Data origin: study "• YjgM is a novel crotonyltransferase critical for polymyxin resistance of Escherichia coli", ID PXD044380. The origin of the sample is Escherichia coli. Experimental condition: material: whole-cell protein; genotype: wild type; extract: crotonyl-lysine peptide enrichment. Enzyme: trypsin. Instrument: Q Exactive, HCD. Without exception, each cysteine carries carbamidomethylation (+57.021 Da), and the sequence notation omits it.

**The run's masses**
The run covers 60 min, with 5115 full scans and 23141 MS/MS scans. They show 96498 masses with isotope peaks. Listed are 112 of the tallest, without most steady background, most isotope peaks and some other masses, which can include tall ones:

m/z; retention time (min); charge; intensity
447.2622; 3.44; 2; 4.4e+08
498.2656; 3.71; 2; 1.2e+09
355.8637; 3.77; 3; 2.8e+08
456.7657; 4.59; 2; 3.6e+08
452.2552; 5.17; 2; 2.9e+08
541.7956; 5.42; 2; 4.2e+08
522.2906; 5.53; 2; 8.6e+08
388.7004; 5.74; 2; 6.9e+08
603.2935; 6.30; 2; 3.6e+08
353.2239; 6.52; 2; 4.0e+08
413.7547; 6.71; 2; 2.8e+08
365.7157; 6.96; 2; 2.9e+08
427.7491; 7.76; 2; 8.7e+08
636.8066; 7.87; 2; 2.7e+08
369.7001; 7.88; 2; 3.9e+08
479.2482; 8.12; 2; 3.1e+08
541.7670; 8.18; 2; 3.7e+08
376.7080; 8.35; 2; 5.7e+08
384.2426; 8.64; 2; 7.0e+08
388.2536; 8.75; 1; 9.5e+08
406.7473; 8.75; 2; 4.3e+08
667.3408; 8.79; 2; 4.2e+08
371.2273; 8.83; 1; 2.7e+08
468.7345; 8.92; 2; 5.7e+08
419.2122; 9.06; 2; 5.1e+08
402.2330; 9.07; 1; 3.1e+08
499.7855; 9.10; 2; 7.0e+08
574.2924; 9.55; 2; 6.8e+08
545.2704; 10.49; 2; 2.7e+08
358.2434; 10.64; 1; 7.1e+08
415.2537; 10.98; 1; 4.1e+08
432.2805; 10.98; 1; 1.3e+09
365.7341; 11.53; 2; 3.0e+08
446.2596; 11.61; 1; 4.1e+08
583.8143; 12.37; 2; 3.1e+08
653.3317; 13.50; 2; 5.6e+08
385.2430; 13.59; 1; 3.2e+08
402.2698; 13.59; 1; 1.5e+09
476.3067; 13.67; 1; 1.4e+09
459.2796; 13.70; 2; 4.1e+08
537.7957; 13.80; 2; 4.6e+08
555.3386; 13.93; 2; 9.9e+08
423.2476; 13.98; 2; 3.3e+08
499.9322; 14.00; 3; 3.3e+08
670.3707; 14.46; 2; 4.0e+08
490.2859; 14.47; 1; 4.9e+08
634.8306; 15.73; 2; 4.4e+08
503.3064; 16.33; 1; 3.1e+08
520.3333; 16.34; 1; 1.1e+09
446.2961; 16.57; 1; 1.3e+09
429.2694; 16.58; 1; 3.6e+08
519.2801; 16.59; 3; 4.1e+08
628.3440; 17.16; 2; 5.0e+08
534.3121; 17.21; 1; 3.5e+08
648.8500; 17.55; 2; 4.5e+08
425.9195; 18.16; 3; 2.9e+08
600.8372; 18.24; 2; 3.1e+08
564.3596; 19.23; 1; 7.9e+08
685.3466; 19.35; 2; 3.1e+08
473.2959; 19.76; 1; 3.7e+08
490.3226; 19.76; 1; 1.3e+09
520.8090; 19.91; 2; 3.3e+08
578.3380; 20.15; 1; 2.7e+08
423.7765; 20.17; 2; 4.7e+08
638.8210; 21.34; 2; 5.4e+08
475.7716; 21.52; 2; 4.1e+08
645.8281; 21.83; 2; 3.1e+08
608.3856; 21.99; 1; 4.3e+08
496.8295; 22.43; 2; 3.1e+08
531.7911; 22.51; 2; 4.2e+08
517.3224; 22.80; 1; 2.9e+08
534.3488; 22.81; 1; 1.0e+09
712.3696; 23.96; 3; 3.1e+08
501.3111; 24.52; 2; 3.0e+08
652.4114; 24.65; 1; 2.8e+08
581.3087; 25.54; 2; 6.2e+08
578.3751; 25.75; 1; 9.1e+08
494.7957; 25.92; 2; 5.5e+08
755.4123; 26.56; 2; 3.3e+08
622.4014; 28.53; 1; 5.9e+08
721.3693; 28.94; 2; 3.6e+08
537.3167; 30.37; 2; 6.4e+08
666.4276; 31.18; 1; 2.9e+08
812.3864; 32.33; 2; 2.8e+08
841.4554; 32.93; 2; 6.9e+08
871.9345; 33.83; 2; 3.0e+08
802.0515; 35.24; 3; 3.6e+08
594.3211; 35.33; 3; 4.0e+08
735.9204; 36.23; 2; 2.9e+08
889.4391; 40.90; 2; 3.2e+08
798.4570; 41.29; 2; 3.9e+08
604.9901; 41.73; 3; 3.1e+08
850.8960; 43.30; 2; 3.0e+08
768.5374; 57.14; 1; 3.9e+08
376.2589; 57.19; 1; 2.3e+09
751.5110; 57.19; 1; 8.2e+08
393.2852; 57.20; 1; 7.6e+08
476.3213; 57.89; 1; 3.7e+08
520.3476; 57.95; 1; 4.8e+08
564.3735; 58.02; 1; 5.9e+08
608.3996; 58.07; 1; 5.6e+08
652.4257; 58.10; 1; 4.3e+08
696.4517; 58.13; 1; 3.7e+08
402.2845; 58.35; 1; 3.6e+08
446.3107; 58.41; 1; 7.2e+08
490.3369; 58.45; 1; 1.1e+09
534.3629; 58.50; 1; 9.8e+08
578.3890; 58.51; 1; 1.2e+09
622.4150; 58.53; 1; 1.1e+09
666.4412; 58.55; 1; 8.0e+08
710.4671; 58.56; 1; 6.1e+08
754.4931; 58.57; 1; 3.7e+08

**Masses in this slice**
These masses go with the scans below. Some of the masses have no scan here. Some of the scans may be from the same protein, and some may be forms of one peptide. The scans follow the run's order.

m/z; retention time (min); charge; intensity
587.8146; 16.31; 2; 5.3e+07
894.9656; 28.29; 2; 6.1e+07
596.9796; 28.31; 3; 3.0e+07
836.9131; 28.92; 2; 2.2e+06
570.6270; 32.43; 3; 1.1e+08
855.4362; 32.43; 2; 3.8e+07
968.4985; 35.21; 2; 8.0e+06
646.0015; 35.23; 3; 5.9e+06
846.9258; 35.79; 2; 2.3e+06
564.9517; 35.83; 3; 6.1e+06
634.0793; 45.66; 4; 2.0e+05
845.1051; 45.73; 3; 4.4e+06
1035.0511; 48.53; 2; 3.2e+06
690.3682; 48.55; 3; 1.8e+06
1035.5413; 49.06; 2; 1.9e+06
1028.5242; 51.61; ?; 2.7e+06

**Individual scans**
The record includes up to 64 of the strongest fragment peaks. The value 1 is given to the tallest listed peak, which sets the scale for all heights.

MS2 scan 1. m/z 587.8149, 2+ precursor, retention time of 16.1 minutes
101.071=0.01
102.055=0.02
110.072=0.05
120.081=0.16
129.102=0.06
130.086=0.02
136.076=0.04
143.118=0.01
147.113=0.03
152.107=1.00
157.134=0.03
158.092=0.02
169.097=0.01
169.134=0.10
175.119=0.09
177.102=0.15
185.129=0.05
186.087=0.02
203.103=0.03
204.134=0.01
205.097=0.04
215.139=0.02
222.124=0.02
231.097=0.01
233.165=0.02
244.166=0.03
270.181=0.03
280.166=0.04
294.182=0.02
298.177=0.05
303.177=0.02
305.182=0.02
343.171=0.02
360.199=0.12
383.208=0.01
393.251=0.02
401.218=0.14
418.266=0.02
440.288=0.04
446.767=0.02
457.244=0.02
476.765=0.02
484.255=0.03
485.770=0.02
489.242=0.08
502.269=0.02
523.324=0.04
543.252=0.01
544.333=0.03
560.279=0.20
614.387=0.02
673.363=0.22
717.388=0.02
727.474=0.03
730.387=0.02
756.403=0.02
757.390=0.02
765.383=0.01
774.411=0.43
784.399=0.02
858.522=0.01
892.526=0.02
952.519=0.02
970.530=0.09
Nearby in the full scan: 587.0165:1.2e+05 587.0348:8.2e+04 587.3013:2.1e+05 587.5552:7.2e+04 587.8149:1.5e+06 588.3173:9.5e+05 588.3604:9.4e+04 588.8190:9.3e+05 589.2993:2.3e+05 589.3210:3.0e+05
Top candidate: GFK(+68.03)TLAEGQR - 0.90
Source protein: Cold shock-like protein CspE (cspE, P0A974)
Marked peaks:
* 175.119 = y1 +R
* 303.177 = y2 +Q
* 360.199 = y3 +G
* 489.242 = y4 +E
* 560.279 = y5 +A
* 673.363 = y6 +L
* 774.411 = y7 +T
* 970.530 = y8 +K(+68.03)
* 485.770 = y8++
* 205.097 = b2 +GF
* 401.218 = b3 +K(+68.03)
* 502.269 = b4 +T
* 158.092 = y1-NH3
* 343.171 = y3-NH3
* 543.252 = y5-NH3
* 756.403 = y7-H2O
* 757.390 = y7-NH3
* 952.519 = y8-H2O
* 476.765 = y8-H2O++
* 383.208 = b3-H2O
* 484.255 = b4-H2O
* 177.102 = a2
* 157.134 = internal-LA-CO
* 185.129 = internal-LA
* 186.087 = internal-GQ
* 215.139 = internal-TL
* 270.181 = internal-K(+68.03)T-CO
* 280.166 = internal-K(+68.03)T-H2O
* 298.177 = internal-K(+68.03)T
* 101.071 = imm Q
* 102.055 = imm E
* 120.081 = imm F

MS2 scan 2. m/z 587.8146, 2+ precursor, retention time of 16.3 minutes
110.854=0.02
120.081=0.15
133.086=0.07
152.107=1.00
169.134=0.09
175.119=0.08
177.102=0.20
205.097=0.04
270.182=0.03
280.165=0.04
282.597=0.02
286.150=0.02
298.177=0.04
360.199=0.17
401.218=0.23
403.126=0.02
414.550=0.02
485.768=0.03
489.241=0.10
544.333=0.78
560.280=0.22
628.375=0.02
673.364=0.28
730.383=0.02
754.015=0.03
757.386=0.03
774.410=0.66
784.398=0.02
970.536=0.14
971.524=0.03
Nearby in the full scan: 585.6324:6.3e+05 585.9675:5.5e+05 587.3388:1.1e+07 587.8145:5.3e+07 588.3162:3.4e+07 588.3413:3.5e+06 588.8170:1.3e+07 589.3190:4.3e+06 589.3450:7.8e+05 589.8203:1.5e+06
Same precursor as scan 1 and at about the same time. The peaks in common include scan 1's y1, y3, y4, y5, y6, y7, y8 and y8++.
Top candidate: GFK(+68.03)TLAEGQR - 0.90
Source protein: Cold shock-like protein CspE (cspE, P0A974)
Marked peaks:
* 175.119 = y1 +R
* 360.199 = y3 +GQ
* 489.241 = y4 +E
* 560.280 = y5 +A
* 673.364 = y6 +L
* 774.410 = y7 +T
* 970.536 = y8 +K(+68.03)
* 485.768 = y8++
* 205.097 = b2 +GF
* 401.218 = b3 +K(+68.03)
* 286.150 = y2-NH3
* 757.386 = y7-NH3
* 177.102 = a2
* 270.182 = internal-K(+68.03)T-CO
* 280.165 = internal-K(+68.03)T-H2O
* 298.177 = internal-K(+68.03)T
* 120.081 = imm F

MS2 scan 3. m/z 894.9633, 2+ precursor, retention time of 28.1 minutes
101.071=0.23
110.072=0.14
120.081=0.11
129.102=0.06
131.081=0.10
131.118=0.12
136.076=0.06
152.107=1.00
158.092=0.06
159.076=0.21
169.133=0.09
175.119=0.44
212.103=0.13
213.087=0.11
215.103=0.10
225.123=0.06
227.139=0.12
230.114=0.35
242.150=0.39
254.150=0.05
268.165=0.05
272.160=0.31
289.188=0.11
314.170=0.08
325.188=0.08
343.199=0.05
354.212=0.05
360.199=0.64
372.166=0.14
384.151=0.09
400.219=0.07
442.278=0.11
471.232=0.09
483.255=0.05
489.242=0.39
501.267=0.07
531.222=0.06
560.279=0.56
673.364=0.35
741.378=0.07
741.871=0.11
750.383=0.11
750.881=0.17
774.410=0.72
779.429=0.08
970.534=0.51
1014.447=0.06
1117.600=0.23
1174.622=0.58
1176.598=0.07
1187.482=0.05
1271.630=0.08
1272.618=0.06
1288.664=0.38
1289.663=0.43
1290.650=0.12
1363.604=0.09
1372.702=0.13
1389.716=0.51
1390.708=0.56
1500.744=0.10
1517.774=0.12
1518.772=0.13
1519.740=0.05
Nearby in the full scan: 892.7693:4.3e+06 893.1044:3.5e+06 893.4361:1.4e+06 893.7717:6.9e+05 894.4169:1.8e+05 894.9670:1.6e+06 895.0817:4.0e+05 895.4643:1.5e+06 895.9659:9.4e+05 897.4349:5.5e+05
Relative to scan 1, this peptide measures about 614.30 Da heavier. The peaks in common include scan 1's y1, y3, y4, y5, y6, y7 and y8.
Top candidate: SAIQTNGFK(+68.03)TLAEGQR - 0.90
Source protein: Cold shock-like protein CspE (cspE, P0A974)
Marked peaks:
* 175.119 = y1 +R
* 360.199 = y3 +GQ
* 489.242 = y4 +E
* 560.279 = y5 +A
* 673.364 = y6 +L
* 774.410 = y7 +T
* 970.534 = y8 +K(+68.03)
* 1117.600 = y9 +F
* 1174.622 = y10 +G
* 1288.664 = y11 +N
* 1389.716 = y12 +T
* 1517.774 = y13 +Q
* 159.076 = b2 +SA
* 272.160 = b3 +I
* 400.219 = b4 +Q
* 501.267 = b5 +T
* 158.092 = y1-NH3
* 471.232 = y4-H2O
* 1271.630 = y11-NH3
* 1500.744 = y13-NH3
* 750.383 = y13-H2O++
* 750.881 = y13-NH3++
* 254.150 = b3-H2O
* 483.255 = b5-H2O
* 131.081 = a2
* 212.103 = internal-QT-H2O
* 230.114 = internal-QT
* 242.150 = internal-IQ
* 314.170 = internal-LAE
* 325.188 = internal-IQT-H2O
* 343.199 = internal-IQT
* 101.071 = imm Q
* 120.081 = imm F
* 1289.663 = y11 isotope
* 1390.708 = y12 isotope
* 1518.772 = y13 isotope

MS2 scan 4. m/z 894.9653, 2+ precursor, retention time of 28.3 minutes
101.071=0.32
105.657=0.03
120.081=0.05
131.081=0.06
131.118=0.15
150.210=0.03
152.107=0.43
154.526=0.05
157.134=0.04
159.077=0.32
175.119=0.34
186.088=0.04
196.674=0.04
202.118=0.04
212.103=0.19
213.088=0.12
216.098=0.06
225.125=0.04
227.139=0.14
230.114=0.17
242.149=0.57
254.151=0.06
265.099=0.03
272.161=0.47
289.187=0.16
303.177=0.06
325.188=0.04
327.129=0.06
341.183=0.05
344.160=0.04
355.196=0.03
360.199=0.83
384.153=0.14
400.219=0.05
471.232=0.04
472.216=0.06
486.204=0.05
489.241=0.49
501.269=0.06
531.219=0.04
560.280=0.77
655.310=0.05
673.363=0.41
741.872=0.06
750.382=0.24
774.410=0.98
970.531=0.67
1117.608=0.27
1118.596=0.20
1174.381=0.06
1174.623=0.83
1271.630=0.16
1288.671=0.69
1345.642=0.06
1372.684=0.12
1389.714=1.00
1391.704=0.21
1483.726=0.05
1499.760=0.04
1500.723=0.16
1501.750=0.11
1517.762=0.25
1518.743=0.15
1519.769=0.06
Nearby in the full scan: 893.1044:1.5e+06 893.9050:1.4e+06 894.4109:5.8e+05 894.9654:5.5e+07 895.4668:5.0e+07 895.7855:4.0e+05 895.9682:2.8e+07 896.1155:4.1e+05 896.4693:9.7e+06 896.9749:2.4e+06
Same precursor as scan 3 and at about the same time. The peaks in common include scan 3's y6, y7, y8, y9, y10, y11, y12 and y13.
Top candidate: SAIQTNGFK(+68.03)TLAEGQR - 0.90
Source protein: Cold shock-like protein CspE (cspE, P0A974)
Marked peaks:
* 175.119 = y1 +R
* 303.177 = y2 +Q
* 360.199 = y3 +G
* 489.241 = y4 +E
* 560.280 = y5 +A
* 673.363 = y6 +L
* 774.410 = y7 +T
* 970.531 = y8 +K(+68.03)
* 1117.608 = y9 +F
* 1174.623 = y10 +G
* 1288.671 = y11 +N
* 1389.714 = y12 +T
* 1517.762 = y13 +Q
* 159.077 = b2 +SA
* 272.161 = b3 +I
* 400.219 = b4 +Q
* 501.269 = b5 +T
* 471.232 = y4-H2O
* 472.216 = y4-NH3
* 1271.630 = y11-NH3
* 1372.684 = y12-NH3
* 1499.760 = y13-H2O
* 750.382 = y13-H2O++
* 254.151 = b3-H2O
* 655.310 = b7-NH3
* 131.081 = a2
* 186.088 = internal-GQ
* 202.118 = internal-QT-CO
* 212.103 = internal-QT-H2O
* 216.098 = internal-TN
* 230.114 = internal-QT
* 242.149 = internal-IQ
* 344.160 = internal-QTN
* 101.071 = imm Q
* 120.081 = imm F

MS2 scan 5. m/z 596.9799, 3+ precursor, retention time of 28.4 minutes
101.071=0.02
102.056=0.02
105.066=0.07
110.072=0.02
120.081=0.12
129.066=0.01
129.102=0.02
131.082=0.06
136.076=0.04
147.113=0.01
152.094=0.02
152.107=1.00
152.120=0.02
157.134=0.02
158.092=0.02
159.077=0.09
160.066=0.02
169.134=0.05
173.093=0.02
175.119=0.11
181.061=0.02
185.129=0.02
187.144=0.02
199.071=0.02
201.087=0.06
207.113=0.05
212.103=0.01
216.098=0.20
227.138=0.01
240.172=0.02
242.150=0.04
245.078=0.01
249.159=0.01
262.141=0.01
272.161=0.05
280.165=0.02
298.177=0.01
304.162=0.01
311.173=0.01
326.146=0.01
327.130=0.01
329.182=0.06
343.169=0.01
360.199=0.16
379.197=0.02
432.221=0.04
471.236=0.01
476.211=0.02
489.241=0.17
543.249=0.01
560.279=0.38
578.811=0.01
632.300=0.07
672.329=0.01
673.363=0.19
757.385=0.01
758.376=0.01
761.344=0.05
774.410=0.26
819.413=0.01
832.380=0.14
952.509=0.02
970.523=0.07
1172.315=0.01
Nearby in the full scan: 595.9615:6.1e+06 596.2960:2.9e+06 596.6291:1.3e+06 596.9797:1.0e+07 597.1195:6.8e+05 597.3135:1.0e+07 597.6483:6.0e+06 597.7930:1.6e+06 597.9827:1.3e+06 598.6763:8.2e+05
The same neutral mass as scan 4, at another charge and at about the same time. The peaks in common include scan 4's b3, y1, y3, y4, y5, y6, y7 and y8.
Top candidate: SAIQTNGFK(+68.03)TLAEGQR - 0.90
Source protein: Cold shock-like protein CspE (cspE, P0A974)
Marked peaks:
* 175.119 = y1 +R
* 152.094 = y2++ +Q
* 360.199 = y3 +G
* 489.241 = y4 +E
* 560.279 = y5 +A
* 673.363 = y6 +L
* 774.410 = y7 +T
* 970.523 = y8 +K(+68.03)
* 159.077 = b2 +SA
* 272.161 = b3 +I
* 672.329 = b7
* 158.092 = y1-NH3
* 343.169 = y3-NH3
* 471.236 = y4-H2O
* 543.249 = y5-NH3
* 757.385 = y7-NH3
* 379.197 = y7-NH3++
* 578.811 = y10-H2O++
* 131.082 = a2
* 157.134 = internal-AI-CO
* 173.093 = internal-AE-CO
* 185.129 = internal-AI
* 201.087 = internal-AE
* 216.098 = internal-TN
* 242.150 = internal-IQ
* 280.165 = internal-K(+68.03)T-H2O
* 298.177 = internal-K(+68.03)T
* 101.071 = imm Q
* 102.056 = imm E
* 120.081 = imm F

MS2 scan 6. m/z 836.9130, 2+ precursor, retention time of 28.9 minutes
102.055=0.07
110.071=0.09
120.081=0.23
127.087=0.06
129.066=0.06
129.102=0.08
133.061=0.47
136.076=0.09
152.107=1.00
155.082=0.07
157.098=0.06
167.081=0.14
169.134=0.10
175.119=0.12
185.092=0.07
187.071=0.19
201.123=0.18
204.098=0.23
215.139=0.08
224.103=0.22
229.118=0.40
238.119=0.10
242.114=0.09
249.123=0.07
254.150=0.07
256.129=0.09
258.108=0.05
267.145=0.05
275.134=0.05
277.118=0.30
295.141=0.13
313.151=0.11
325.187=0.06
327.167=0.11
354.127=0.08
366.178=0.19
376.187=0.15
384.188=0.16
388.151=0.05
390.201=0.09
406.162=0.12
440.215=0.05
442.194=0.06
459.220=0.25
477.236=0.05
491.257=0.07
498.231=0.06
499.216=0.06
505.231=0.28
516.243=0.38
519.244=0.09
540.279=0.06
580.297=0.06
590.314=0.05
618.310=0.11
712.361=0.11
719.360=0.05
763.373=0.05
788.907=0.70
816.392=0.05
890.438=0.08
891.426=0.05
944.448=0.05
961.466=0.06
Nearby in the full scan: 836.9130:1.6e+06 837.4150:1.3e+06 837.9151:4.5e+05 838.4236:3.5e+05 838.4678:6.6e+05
Top candidate: VEFEITNGAK(+68.03)GPSAAN - 0.90
Source protein: Cold shock-like protein CspE (cspE, P0A974)
Marked peaks:
* 133.061 = y1 +N
* 204.098 = y2 +A
* 275.134 = y3 +A
* 459.220 = y5 +PS
* 516.243 = y6 +G
* 712.361 = y7 +K(+68.03)
* 229.118 = b2 +VE
* 376.187 = b3 +F
* 505.231 = b4 +E
* 618.310 = b5 +I
* 719.360 = b6 +T
* 890.438 = b8 +NG
* 961.466 = b9 +A
* 187.071 = y2-NH3
* 258.108 = y3-NH3
* 442.194 = y5-NH3
* 498.231 = y6-H2O
* 499.216 = y6-NH3
* 944.448 = b9-NH3
* 201.123 = a2
* 477.236 = a4
* 127.087 = internal-GP-CO
* 129.066 = internal-GA
* 155.082 = internal-GP
* 157.098 = internal-PS-CO
* 167.081 = internal-PS-H2O
* 185.092 = internal-PS
* 215.139 = internal-IT
* 224.103 = internal-GPS-H2O
* 238.119 = internal-PSA-H2O
* 242.114 = internal-GPS
* 249.123 = internal-EF-CO
* 254.150 = internal-K(+68.03)G
* 256.129 = internal-PSA
* 277.118 = internal-EF
* 313.151 = internal-GPSA
* 325.187 = internal-GAK(+68.03)
* 327.167 = internal-PSAA
* 388.151 = internal-EFE-H2O
* 390.201 = internal-FEI
* 406.162 = internal-EFE
* 519.244 = internal-EFEI
* 102.055 = imm E
* 120.081 = imm F

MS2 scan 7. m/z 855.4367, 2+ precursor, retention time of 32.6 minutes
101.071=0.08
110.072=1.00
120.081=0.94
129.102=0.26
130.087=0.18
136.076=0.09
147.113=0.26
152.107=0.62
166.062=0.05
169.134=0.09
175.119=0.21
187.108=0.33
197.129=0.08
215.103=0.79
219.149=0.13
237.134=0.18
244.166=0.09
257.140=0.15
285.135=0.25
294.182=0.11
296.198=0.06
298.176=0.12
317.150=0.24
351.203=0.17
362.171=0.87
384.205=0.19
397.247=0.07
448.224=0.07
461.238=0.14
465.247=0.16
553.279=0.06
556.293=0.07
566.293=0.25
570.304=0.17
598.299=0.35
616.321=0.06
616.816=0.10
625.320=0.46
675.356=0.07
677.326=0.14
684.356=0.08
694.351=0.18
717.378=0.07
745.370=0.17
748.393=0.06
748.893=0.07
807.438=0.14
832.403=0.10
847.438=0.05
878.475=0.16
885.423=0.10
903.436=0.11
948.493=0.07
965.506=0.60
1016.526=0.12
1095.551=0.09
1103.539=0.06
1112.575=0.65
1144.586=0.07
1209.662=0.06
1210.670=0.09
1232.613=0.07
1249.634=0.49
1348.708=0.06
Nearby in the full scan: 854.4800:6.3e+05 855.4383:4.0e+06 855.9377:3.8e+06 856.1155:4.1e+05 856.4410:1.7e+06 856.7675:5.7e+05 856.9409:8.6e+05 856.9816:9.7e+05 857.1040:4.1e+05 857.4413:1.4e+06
Top candidate: DVFVHFSAIQTNGFK - 0.99
Source protein: Cold shock-like protein CspE (cspE, P0A974)
Marked peaks:
* 147.113 = y1 +K
* 294.182 = y2 +F
* 351.203 = y3 +G
* 465.247 = y4 +N
* 566.293 = y5 +T
* 694.351 = y6 +Q
* 807.438 = y7 +I
* 878.475 = y8 +A
* 965.506 = y9 +S
* 1112.575 = y10 +F
* 1249.634 = y11 +H
* 625.320 = y11++
* 1348.708 = y12 +V
* 748.393 = y13++ +F
* 215.103 = b2 +DV
* 362.171 = b3 +F
* 461.238 = b4 +V
* 598.299 = b5 +H
* 745.370 = b6 +F
* 832.403 = b7 +S
* 903.436 = b8 +A
* 1016.526 = b9 +I
* 1144.586 = b10 +Q
* 129.102 = y1-H2O
* 130.087 = y1-NH3
* 448.224 = y4-NH3
* 677.326 = y6-NH3
* 1095.551 = y10-NH3
* 1232.613 = y11-NH3
* 616.321 = y11-H2O++
* 885.423 = b8-H2O
* 187.108 = a2
* 570.304 = a5
* 717.378 = a6
* 237.134 = internal-VH
* 257.140 = internal-HF-CO
* 285.135 = internal-HF
* 384.205 = internal-FVH
* 101.071 = imm Q
* 110.072 = imm H
* 120.081 = imm F
* 748.893 = y13++ isotope

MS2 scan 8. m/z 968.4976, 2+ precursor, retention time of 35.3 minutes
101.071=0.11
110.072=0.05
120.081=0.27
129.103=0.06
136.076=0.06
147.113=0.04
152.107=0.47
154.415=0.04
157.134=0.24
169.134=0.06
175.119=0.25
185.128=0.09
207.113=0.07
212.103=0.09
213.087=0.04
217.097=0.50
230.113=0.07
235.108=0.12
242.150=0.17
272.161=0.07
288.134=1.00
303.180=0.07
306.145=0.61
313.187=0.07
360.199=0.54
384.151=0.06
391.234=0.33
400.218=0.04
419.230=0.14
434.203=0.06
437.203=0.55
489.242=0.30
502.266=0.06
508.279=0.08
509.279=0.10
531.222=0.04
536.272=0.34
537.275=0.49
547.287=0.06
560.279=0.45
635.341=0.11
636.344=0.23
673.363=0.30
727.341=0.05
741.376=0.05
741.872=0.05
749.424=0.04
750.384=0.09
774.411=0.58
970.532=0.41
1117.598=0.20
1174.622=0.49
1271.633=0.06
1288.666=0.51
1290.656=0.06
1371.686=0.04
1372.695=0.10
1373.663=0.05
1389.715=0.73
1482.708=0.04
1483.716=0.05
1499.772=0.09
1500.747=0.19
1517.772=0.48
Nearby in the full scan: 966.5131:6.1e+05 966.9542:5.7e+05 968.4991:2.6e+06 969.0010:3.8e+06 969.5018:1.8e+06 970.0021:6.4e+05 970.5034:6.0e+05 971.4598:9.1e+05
Compared with scan 5, the neutral mass is about 147.06 Da heavier. The peaks in common include scan 5's y1, y3, y4, y5, y6, y7 and y8. Moved by the same mass: scan 5's b2 to 306.145 (b3 here), b3 to 419.230 (b4 here).
Top candidate: FSAIQTNGFK(+68.03)TLAEGQR - 0.90
Source protein: Cold shock-like protein CspE (cspE, P0A974)
Marked peaks:
* 175.119 = y1 +R
* 303.180 = y2 +Q
* 360.199 = y3 +G
* 489.242 = y4 +E
* 560.279 = y5 +A
* 673.363 = y6 +L
* 774.411 = y7 +T
* 970.532 = y8 +K(+68.03)
* 1117.598 = y9 +F
* 1174.622 = y10 +G
* 1288.666 = y11 +N
* 1389.715 = y12 +T
* 1517.772 = y13 +Q
* 235.108 = b2 +FS
* 306.145 = b3 +A
* 419.230 = b4 +I
* 547.287 = b5 +Q
* 1271.633 = y11-NH3
* 1372.695 = y12-NH3
* 1499.772 = y13-H2O
* 1500.747 = y13-NH3
* 750.384 = y13-H2O++
* 217.097 = b2-H2O
* 288.134 = b3-H2O
* 207.113 = a2
* 391.234 = a4
* 157.134 = internal-AI-CO
* 185.128 = internal-AI
* 212.103 = internal-QT-H2O
* 230.113 = internal-QT
* 242.150 = internal-IQ
* 272.161 = internal-SAI
* 313.187 = internal-AIQ
* 400.218 = internal-SAIQ
* 502.266 = internal-GFK(+68.03)T
* 101.071 = imm Q
* 120.081 = imm F

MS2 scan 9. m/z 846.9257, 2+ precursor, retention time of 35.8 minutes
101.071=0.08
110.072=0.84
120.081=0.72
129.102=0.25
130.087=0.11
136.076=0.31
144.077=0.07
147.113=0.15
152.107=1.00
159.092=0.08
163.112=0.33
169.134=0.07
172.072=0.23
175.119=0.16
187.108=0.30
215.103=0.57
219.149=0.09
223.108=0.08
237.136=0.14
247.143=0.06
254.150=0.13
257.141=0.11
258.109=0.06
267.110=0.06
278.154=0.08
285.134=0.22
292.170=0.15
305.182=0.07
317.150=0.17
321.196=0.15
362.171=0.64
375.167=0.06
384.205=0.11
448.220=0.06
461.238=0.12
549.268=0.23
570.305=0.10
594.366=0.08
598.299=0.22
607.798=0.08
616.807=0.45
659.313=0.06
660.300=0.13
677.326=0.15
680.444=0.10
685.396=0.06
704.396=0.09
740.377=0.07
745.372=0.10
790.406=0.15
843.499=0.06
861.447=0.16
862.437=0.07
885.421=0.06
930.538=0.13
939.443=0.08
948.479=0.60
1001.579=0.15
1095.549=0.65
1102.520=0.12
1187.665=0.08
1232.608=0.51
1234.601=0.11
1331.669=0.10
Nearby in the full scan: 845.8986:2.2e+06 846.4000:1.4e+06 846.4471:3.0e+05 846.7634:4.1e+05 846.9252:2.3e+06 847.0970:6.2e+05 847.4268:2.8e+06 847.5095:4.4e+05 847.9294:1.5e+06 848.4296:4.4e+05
Compared with scan 7, the neutral mass is about 17.02 Da lighter. Recurring here: that scan's b2, b3, b4, b5, b6 and y1. Moved by the same mass: that scan's y4 to 448.220, y5 to 549.268, y6 to 677.326, y7 to 790.406, y8 to 861.447.
Top candidate: DVFVHFSAIQTN(-17.03)GFK - 0.65
Source protein: Cold shock-like protein CspE (cspE, P0A974), if the peptide is right
Marked peaks:
* 147.113 = y1 +K
* 448.220 = y4 +N(-17.03)GF
* 549.268 = y5 +T
* 677.326 = y6 +Q
* 790.406 = y7 +I
* 861.447 = y8 +A
* 948.479 = y9 +S
* 1095.549 = y10 +F
* 1232.608 = y11 +H
* 616.807 = y11++
* 1331.669 = y12 +V
* 215.103 = b2 +DV
* 362.171 = b3 +F
* 461.238 = b4 +V
* 598.299 = b5 +H
* 745.372 = b6 +F
* 129.102 = y1-H2O
* 130.087 = y1-NH3
* 659.313 = y6-H2O
* 660.300 = y6-NH3
* 607.798 = y11-H2O++
* 885.421 = b8-H2O
* 187.108 = a2
* 570.305 = a5
* 219.149 = internal-VF-CO
* 237.136 = internal-VH
* 247.143 = internal-VF
* 257.141 = internal-HF-CO
* 285.134 = internal-HF
* 384.205 = internal-FVH
* 101.071 = imm Q
* 110.072 = imm H
* 120.081 = imm F

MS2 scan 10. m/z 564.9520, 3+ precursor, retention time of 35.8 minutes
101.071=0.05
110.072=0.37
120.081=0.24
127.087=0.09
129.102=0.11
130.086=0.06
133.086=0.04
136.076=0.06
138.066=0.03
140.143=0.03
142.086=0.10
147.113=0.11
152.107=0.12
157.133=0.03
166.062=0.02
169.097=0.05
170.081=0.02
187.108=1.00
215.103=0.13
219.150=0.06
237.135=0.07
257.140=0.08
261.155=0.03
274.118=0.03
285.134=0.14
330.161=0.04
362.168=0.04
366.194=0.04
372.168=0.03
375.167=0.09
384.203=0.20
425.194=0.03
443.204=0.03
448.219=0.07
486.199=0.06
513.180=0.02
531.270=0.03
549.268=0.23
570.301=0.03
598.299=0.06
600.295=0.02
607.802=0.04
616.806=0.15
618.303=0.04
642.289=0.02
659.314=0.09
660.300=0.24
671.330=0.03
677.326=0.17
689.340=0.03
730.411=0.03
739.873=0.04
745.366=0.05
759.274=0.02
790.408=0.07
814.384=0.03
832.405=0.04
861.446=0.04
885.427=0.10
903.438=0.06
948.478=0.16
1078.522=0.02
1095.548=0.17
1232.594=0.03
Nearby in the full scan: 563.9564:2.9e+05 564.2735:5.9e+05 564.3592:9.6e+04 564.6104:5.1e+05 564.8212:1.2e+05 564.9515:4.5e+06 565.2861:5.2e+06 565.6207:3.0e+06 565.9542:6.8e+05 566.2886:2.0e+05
Against scan 7, the neutral mass is about 17.02 Da lighter. The peaks in common include scan 7's b2, b3, b5, b6, b7, b8 and y1. Moved by the same mass: that scan's y4 to 448.219, y5 to 549.268, y6 to 677.326, y7 to 790.408, y8 to 861.446.
Top candidate: DVFVHFSAIQTN(-17.03)GFK - 0.70
Source protein: Cold shock-like protein CspE (cspE, P0A974), if the peptide is right
Marked peaks:
* 147.113 = y1 +K
* 448.219 = y4 +N(-17.03)GF
* 549.268 = y5 +T
* 677.326 = y6 +Q
* 790.408 = y7 +I
* 861.446 = y8 +A
* 948.478 = y9 +S
* 1095.548 = y10 +F
* 1232.594 = y11 +H
* 616.806 = y11++
* 739.873 = y13++ +FV
* 215.103 = b2 +DV
* 362.168 = b3 +F
* 598.299 = b5 +VH
* 745.366 = b6 +F
* 832.405 = b7 +S
* 903.438 = b8 +A
* 129.102 = y1-H2O
* 130.086 = y1-NH3
* 659.314 = y6-H2O
* 660.300 = y6-NH3
* 330.161 = y6-H2O++
* 1078.522 = y10-NH3
* 607.802 = y11-H2O++
* 814.384 = b7-H2O
* 885.427 = b8-H2O
* 187.108 = a2
* 570.301 = a5
* 237.135 = internal-VH
* 257.140 = internal-HF-CO
* 285.134 = internal-HF
* 372.168 = internal-HFS
* 384.203 = internal-FVH
* 443.204 = internal-HFSA
* 531.270 = internal-FVHF
* 101.071 = imm Q
* 110.072 = imm H
* 120.081 = imm F

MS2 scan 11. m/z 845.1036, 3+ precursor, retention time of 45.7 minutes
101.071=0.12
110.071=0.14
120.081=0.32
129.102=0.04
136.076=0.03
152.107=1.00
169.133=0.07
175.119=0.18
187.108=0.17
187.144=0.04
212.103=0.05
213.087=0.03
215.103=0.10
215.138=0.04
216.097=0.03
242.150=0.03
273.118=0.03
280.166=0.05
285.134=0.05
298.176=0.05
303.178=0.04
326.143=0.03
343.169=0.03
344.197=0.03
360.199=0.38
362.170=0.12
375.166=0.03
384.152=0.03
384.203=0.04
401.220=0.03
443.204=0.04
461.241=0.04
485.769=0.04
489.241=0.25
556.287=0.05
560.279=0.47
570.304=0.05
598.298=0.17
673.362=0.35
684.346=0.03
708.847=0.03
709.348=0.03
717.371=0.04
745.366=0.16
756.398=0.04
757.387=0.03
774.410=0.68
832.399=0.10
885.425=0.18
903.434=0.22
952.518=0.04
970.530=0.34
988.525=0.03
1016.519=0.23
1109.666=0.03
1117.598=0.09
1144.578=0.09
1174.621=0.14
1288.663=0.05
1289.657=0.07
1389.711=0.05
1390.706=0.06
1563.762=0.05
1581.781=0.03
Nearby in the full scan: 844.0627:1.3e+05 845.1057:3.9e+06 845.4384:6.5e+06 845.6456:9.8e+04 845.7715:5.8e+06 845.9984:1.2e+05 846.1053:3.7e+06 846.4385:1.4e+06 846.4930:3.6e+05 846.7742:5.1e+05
Relative to scan 8, this peptide measures about 597.31 Da heavier. Shared peaks include scan 8's y5, y6, y7, y8, y9, y10, y11 and y12. Moved by the same mass: scan 8's b2 to 832.399 (b7 here), b3 to 903.434 (b8 here), b4 to 1016.519 (b9 here), b5 to 1144.578 (b10 here).
Top candidate: DVFVHFSAIQTNGFK(+68.03)TLAEGQR - 0.99
Source protein: Cold shock-like protein CspE (cspE, P0A974)
Marked peaks:
* 175.119 = y1 +R
* 303.178 = y2 +Q
* 360.199 = y3 +G
* 489.241 = y4 +E
* 560.279 = y5 +A
* 673.362 = y6 +L
* 774.410 = y7 +T
* 970.530 = y8 +K(+68.03)
* 485.769 = y8++
* 1117.598 = y9 +F
* 1174.621 = y10 +G
* 1288.663 = y11 +N
* 1389.711 = y12 +T
* 215.103 = b2 +DV
* 362.170 = b3 +F
* 461.241 = b4 +V
* 598.298 = b5 +H
* 745.366 = b6 +F
* 832.399 = b7 +S
* 903.434 = b8 +A
* 1016.519 = b9 +I
* 1144.578 = b10 +Q
* 708.847 = b13++ +TNG
* 1563.762 = b14 +F
* 343.169 = y3-NH3
* 756.398 = y7-H2O
* 757.387 = y7-NH3
* 952.518 = y8-H2O
* 885.425 = b8-H2O
* 187.108 = a2
* 570.304 = a5
* 717.371 = a6
* 988.525 = a9
* 187.144 = internal-TL-CO
* 215.138 = internal-TL
* 216.097 = internal-TN
* 242.150 = internal-IQ
* 273.118 = internal-TNG
* 280.166 = internal-K(+68.03)T-H2O
* 285.134 = internal-HF
* 298.176 = internal-K(+68.03)T
* 344.197 = internal-FK(+68.03)
* 384.203 = internal-FVH
* 401.220 = internal-GFK(+68.03)
* 443.204 = internal-HFSA
* 101.071 = imm Q
* 110.071 = imm H
* 120.081 = imm F
* 709.348 = b13++ isotope
* 1289.657 = y11 isotope
* 1390.706 = y12 isotope

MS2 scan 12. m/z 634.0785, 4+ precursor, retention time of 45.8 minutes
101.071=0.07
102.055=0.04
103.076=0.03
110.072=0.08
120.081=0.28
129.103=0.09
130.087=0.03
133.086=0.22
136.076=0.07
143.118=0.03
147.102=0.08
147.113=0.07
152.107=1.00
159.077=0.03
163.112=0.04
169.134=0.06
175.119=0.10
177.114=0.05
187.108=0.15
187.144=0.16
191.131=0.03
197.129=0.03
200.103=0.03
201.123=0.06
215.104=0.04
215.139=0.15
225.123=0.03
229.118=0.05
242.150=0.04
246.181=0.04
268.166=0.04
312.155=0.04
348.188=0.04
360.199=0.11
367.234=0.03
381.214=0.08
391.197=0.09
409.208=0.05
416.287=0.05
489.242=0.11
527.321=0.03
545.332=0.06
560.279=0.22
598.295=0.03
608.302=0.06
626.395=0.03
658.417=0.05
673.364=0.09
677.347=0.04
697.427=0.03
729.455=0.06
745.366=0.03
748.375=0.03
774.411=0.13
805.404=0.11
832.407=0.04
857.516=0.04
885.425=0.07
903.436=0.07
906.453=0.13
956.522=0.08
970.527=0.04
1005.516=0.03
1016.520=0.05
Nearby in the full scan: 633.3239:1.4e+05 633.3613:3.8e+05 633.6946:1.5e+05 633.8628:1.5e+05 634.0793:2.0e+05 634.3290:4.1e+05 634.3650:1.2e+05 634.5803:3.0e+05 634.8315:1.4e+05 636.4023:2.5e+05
Same neutral mass as scan 11, at another charge and at about the same time. The peaks in common include scan 11's b9, y1, y3, y4, y5, y6, y7 and y8.
Top candidate: DVFVHFSAIQTNGFK(+68.03)TLAEGQR - 0.99
Source protein: Cold shock-like protein CspE (cspE, P0A974)
Marked peaks:
* 175.119 = y1 +R
* 360.199 = y3 +GQ
* 489.242 = y4 +E
* 560.279 = y5 +A
* 673.364 = y6 +L
* 774.411 = y7 +T
* 970.527 = y8 +K(+68.03)
* 215.104 = b2 +DV
* 598.295 = b5 +FVH
* 745.366 = b6 +F
* 832.407 = b7 +S
* 903.436 = b8 +A
* 1016.520 = b9 +I
* 885.425 = b8-H2O
* 187.108 = a2
* 101.071 = imm Q
* 102.055 = imm E
* 110.072 = imm H
* 120.081 = imm F

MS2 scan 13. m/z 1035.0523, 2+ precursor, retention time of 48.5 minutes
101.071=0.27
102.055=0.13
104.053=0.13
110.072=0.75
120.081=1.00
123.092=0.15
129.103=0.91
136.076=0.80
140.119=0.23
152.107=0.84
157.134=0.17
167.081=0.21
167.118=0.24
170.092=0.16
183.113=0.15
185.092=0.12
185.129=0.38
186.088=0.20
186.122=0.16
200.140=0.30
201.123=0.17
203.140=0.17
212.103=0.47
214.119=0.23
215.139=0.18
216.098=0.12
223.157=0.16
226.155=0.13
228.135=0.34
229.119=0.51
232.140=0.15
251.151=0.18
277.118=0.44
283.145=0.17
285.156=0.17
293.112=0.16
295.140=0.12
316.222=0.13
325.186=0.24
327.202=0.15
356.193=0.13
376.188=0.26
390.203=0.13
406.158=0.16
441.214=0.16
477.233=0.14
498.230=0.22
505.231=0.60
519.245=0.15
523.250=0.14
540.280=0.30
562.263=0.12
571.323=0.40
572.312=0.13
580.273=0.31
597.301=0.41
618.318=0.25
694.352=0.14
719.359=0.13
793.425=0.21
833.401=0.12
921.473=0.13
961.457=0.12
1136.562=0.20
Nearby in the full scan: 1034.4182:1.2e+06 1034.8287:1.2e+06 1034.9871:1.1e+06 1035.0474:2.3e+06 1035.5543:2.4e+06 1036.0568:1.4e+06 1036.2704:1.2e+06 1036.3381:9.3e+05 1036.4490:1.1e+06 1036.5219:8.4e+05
Relative to scan 6, this peptide measures about 396.28 Da heavier. The peaks in common include scan 6's b2, b3, b4, b5, b6 and b9.
Top candidate: VEFEITNGAK(+68.03)GPSAANVIAL - 0.90
Source protein: Cold shock-like protein CspE (cspE, P0A974)
Marked peaks:
* 203.140 = y2 +AL
* 316.222 = y3 +I
* 229.119 = b2 +VE
* 376.188 = b3 +F
* 505.231 = b4 +E
* 618.318 = b5 +I
* 719.359 = b6 +T
* 833.401 = b7 +N
* 961.457 = b9 +GA
* 185.129 = y2-H2O
* 201.123 = a2
* 477.233 = a4
* 285.156 = internal-ANV
* 325.186 = internal-GAK(+68.03)
* 327.202 = internal-NVI
* 356.193 = internal-AANV
* 390.203 = internal-FEI
* 519.245 = internal-EFEI
* 540.280 = internal-PSAANV
* 102.055 = imm E
* 120.081 = imm F

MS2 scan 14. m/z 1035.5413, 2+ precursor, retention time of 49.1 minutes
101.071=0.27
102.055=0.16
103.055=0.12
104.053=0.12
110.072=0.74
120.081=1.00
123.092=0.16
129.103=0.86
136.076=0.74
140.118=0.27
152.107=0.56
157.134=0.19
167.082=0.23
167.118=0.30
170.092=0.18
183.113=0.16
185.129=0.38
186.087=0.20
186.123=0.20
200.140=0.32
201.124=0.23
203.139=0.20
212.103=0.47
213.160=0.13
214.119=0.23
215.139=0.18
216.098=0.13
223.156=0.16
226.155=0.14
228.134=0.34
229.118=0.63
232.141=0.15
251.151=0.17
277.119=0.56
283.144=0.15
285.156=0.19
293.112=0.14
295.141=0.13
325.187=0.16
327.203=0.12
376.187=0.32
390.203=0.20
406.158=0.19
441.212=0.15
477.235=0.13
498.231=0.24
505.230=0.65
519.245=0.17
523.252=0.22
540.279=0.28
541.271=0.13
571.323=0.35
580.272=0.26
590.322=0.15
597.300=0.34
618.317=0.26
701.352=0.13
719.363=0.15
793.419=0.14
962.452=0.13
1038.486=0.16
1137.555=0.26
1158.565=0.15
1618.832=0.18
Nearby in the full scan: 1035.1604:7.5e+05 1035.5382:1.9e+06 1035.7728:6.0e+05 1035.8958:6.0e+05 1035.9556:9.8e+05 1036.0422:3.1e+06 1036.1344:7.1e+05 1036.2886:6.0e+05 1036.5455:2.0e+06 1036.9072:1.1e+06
Top candidate: VEFEITN(+0.98)GAK(+68.03)GPSAANVIAL - 0.40
Source protein: Cold shock-like protein CspE (cspE, P0A974), if the peptide is right
Marked peaks:
* 203.139 = y2 +AL
* 229.118 = b2 +VE
* 376.187 = b3 +F
* 505.230 = b4 +E
* 618.317 = b5 +I
* 719.363 = b6 +T
* 962.452 = b9 +N(+0.98)GA
* 1158.565 = b10 +K(+68.03)
* 185.129 = y2-H2O
* 701.352 = b6-H2O
* 201.124 = a2
* 477.235 = a4
* 590.322 = a5
* 285.156 = internal-ANV
* 325.187 = internal-GAK(+68.03)
* 327.203 = internal-NVI
* 390.203 = internal-FEI
* 441.212 = internal-PSAAN
* 519.245 = internal-EFEI
* 540.279 = internal-PSAANV
* 102.055 = imm E
* 120.081 = imm F

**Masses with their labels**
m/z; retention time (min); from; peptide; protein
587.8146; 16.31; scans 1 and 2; GFK(+68.03)TLAEGQR; cspE
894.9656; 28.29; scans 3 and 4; SAIQTNGFK(+68.03)TLAEGQR; cspE
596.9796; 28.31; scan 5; SAIQTNGFK(+68.03)TLAEGQR; cspE
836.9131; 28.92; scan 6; VEFEITNGAK(+68.03)GPSAAN; cspE
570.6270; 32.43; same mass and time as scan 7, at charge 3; DVFVHFSAIQTNGFK; cspE
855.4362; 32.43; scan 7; DVFVHFSAIQTNGFK; cspE
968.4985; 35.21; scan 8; FSAIQTNGFK(+68.03)TLAEGQR; cspE
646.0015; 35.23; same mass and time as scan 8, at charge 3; FSAIQTNGFK(+68.03)TLAEGQR; cspE
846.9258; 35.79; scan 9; DVFVHFSAIQTN(-17.03)GFK (uncertain); cspE, if the peptide is right
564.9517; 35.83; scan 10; DVFVHFSAIQTN(-17.03)GFK (uncertain); cspE, if the peptide is right
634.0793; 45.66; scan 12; DVFVHFSAIQTNGFK(+68.03)TLAEGQR; cspE
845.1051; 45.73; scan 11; DVFVHFSAIQTNGFK(+68.03)TLAEGQR; cspE
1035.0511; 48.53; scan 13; VEFEITNGAK(+68.03)GPSAANVIAL; cspE
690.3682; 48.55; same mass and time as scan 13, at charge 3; VEFEITNGAK(+68.03)GPSAANVIAL; cspE
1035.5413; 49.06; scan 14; VEFEITN(+0.98)GAK(+68.03)GPSAANVIAL (only a guess); cspE, if the peptide is right
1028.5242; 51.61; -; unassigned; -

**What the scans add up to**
- Scans 1, 2, 3, 4, 5, 6, 7, 8, 11, 12 and 13: 7 peptides of Cold shock-like protein CspE (cspE, P0A974). These scans cover residues 28-69 of its 69 residues. Scans 9, 10 and 14 may belong here too.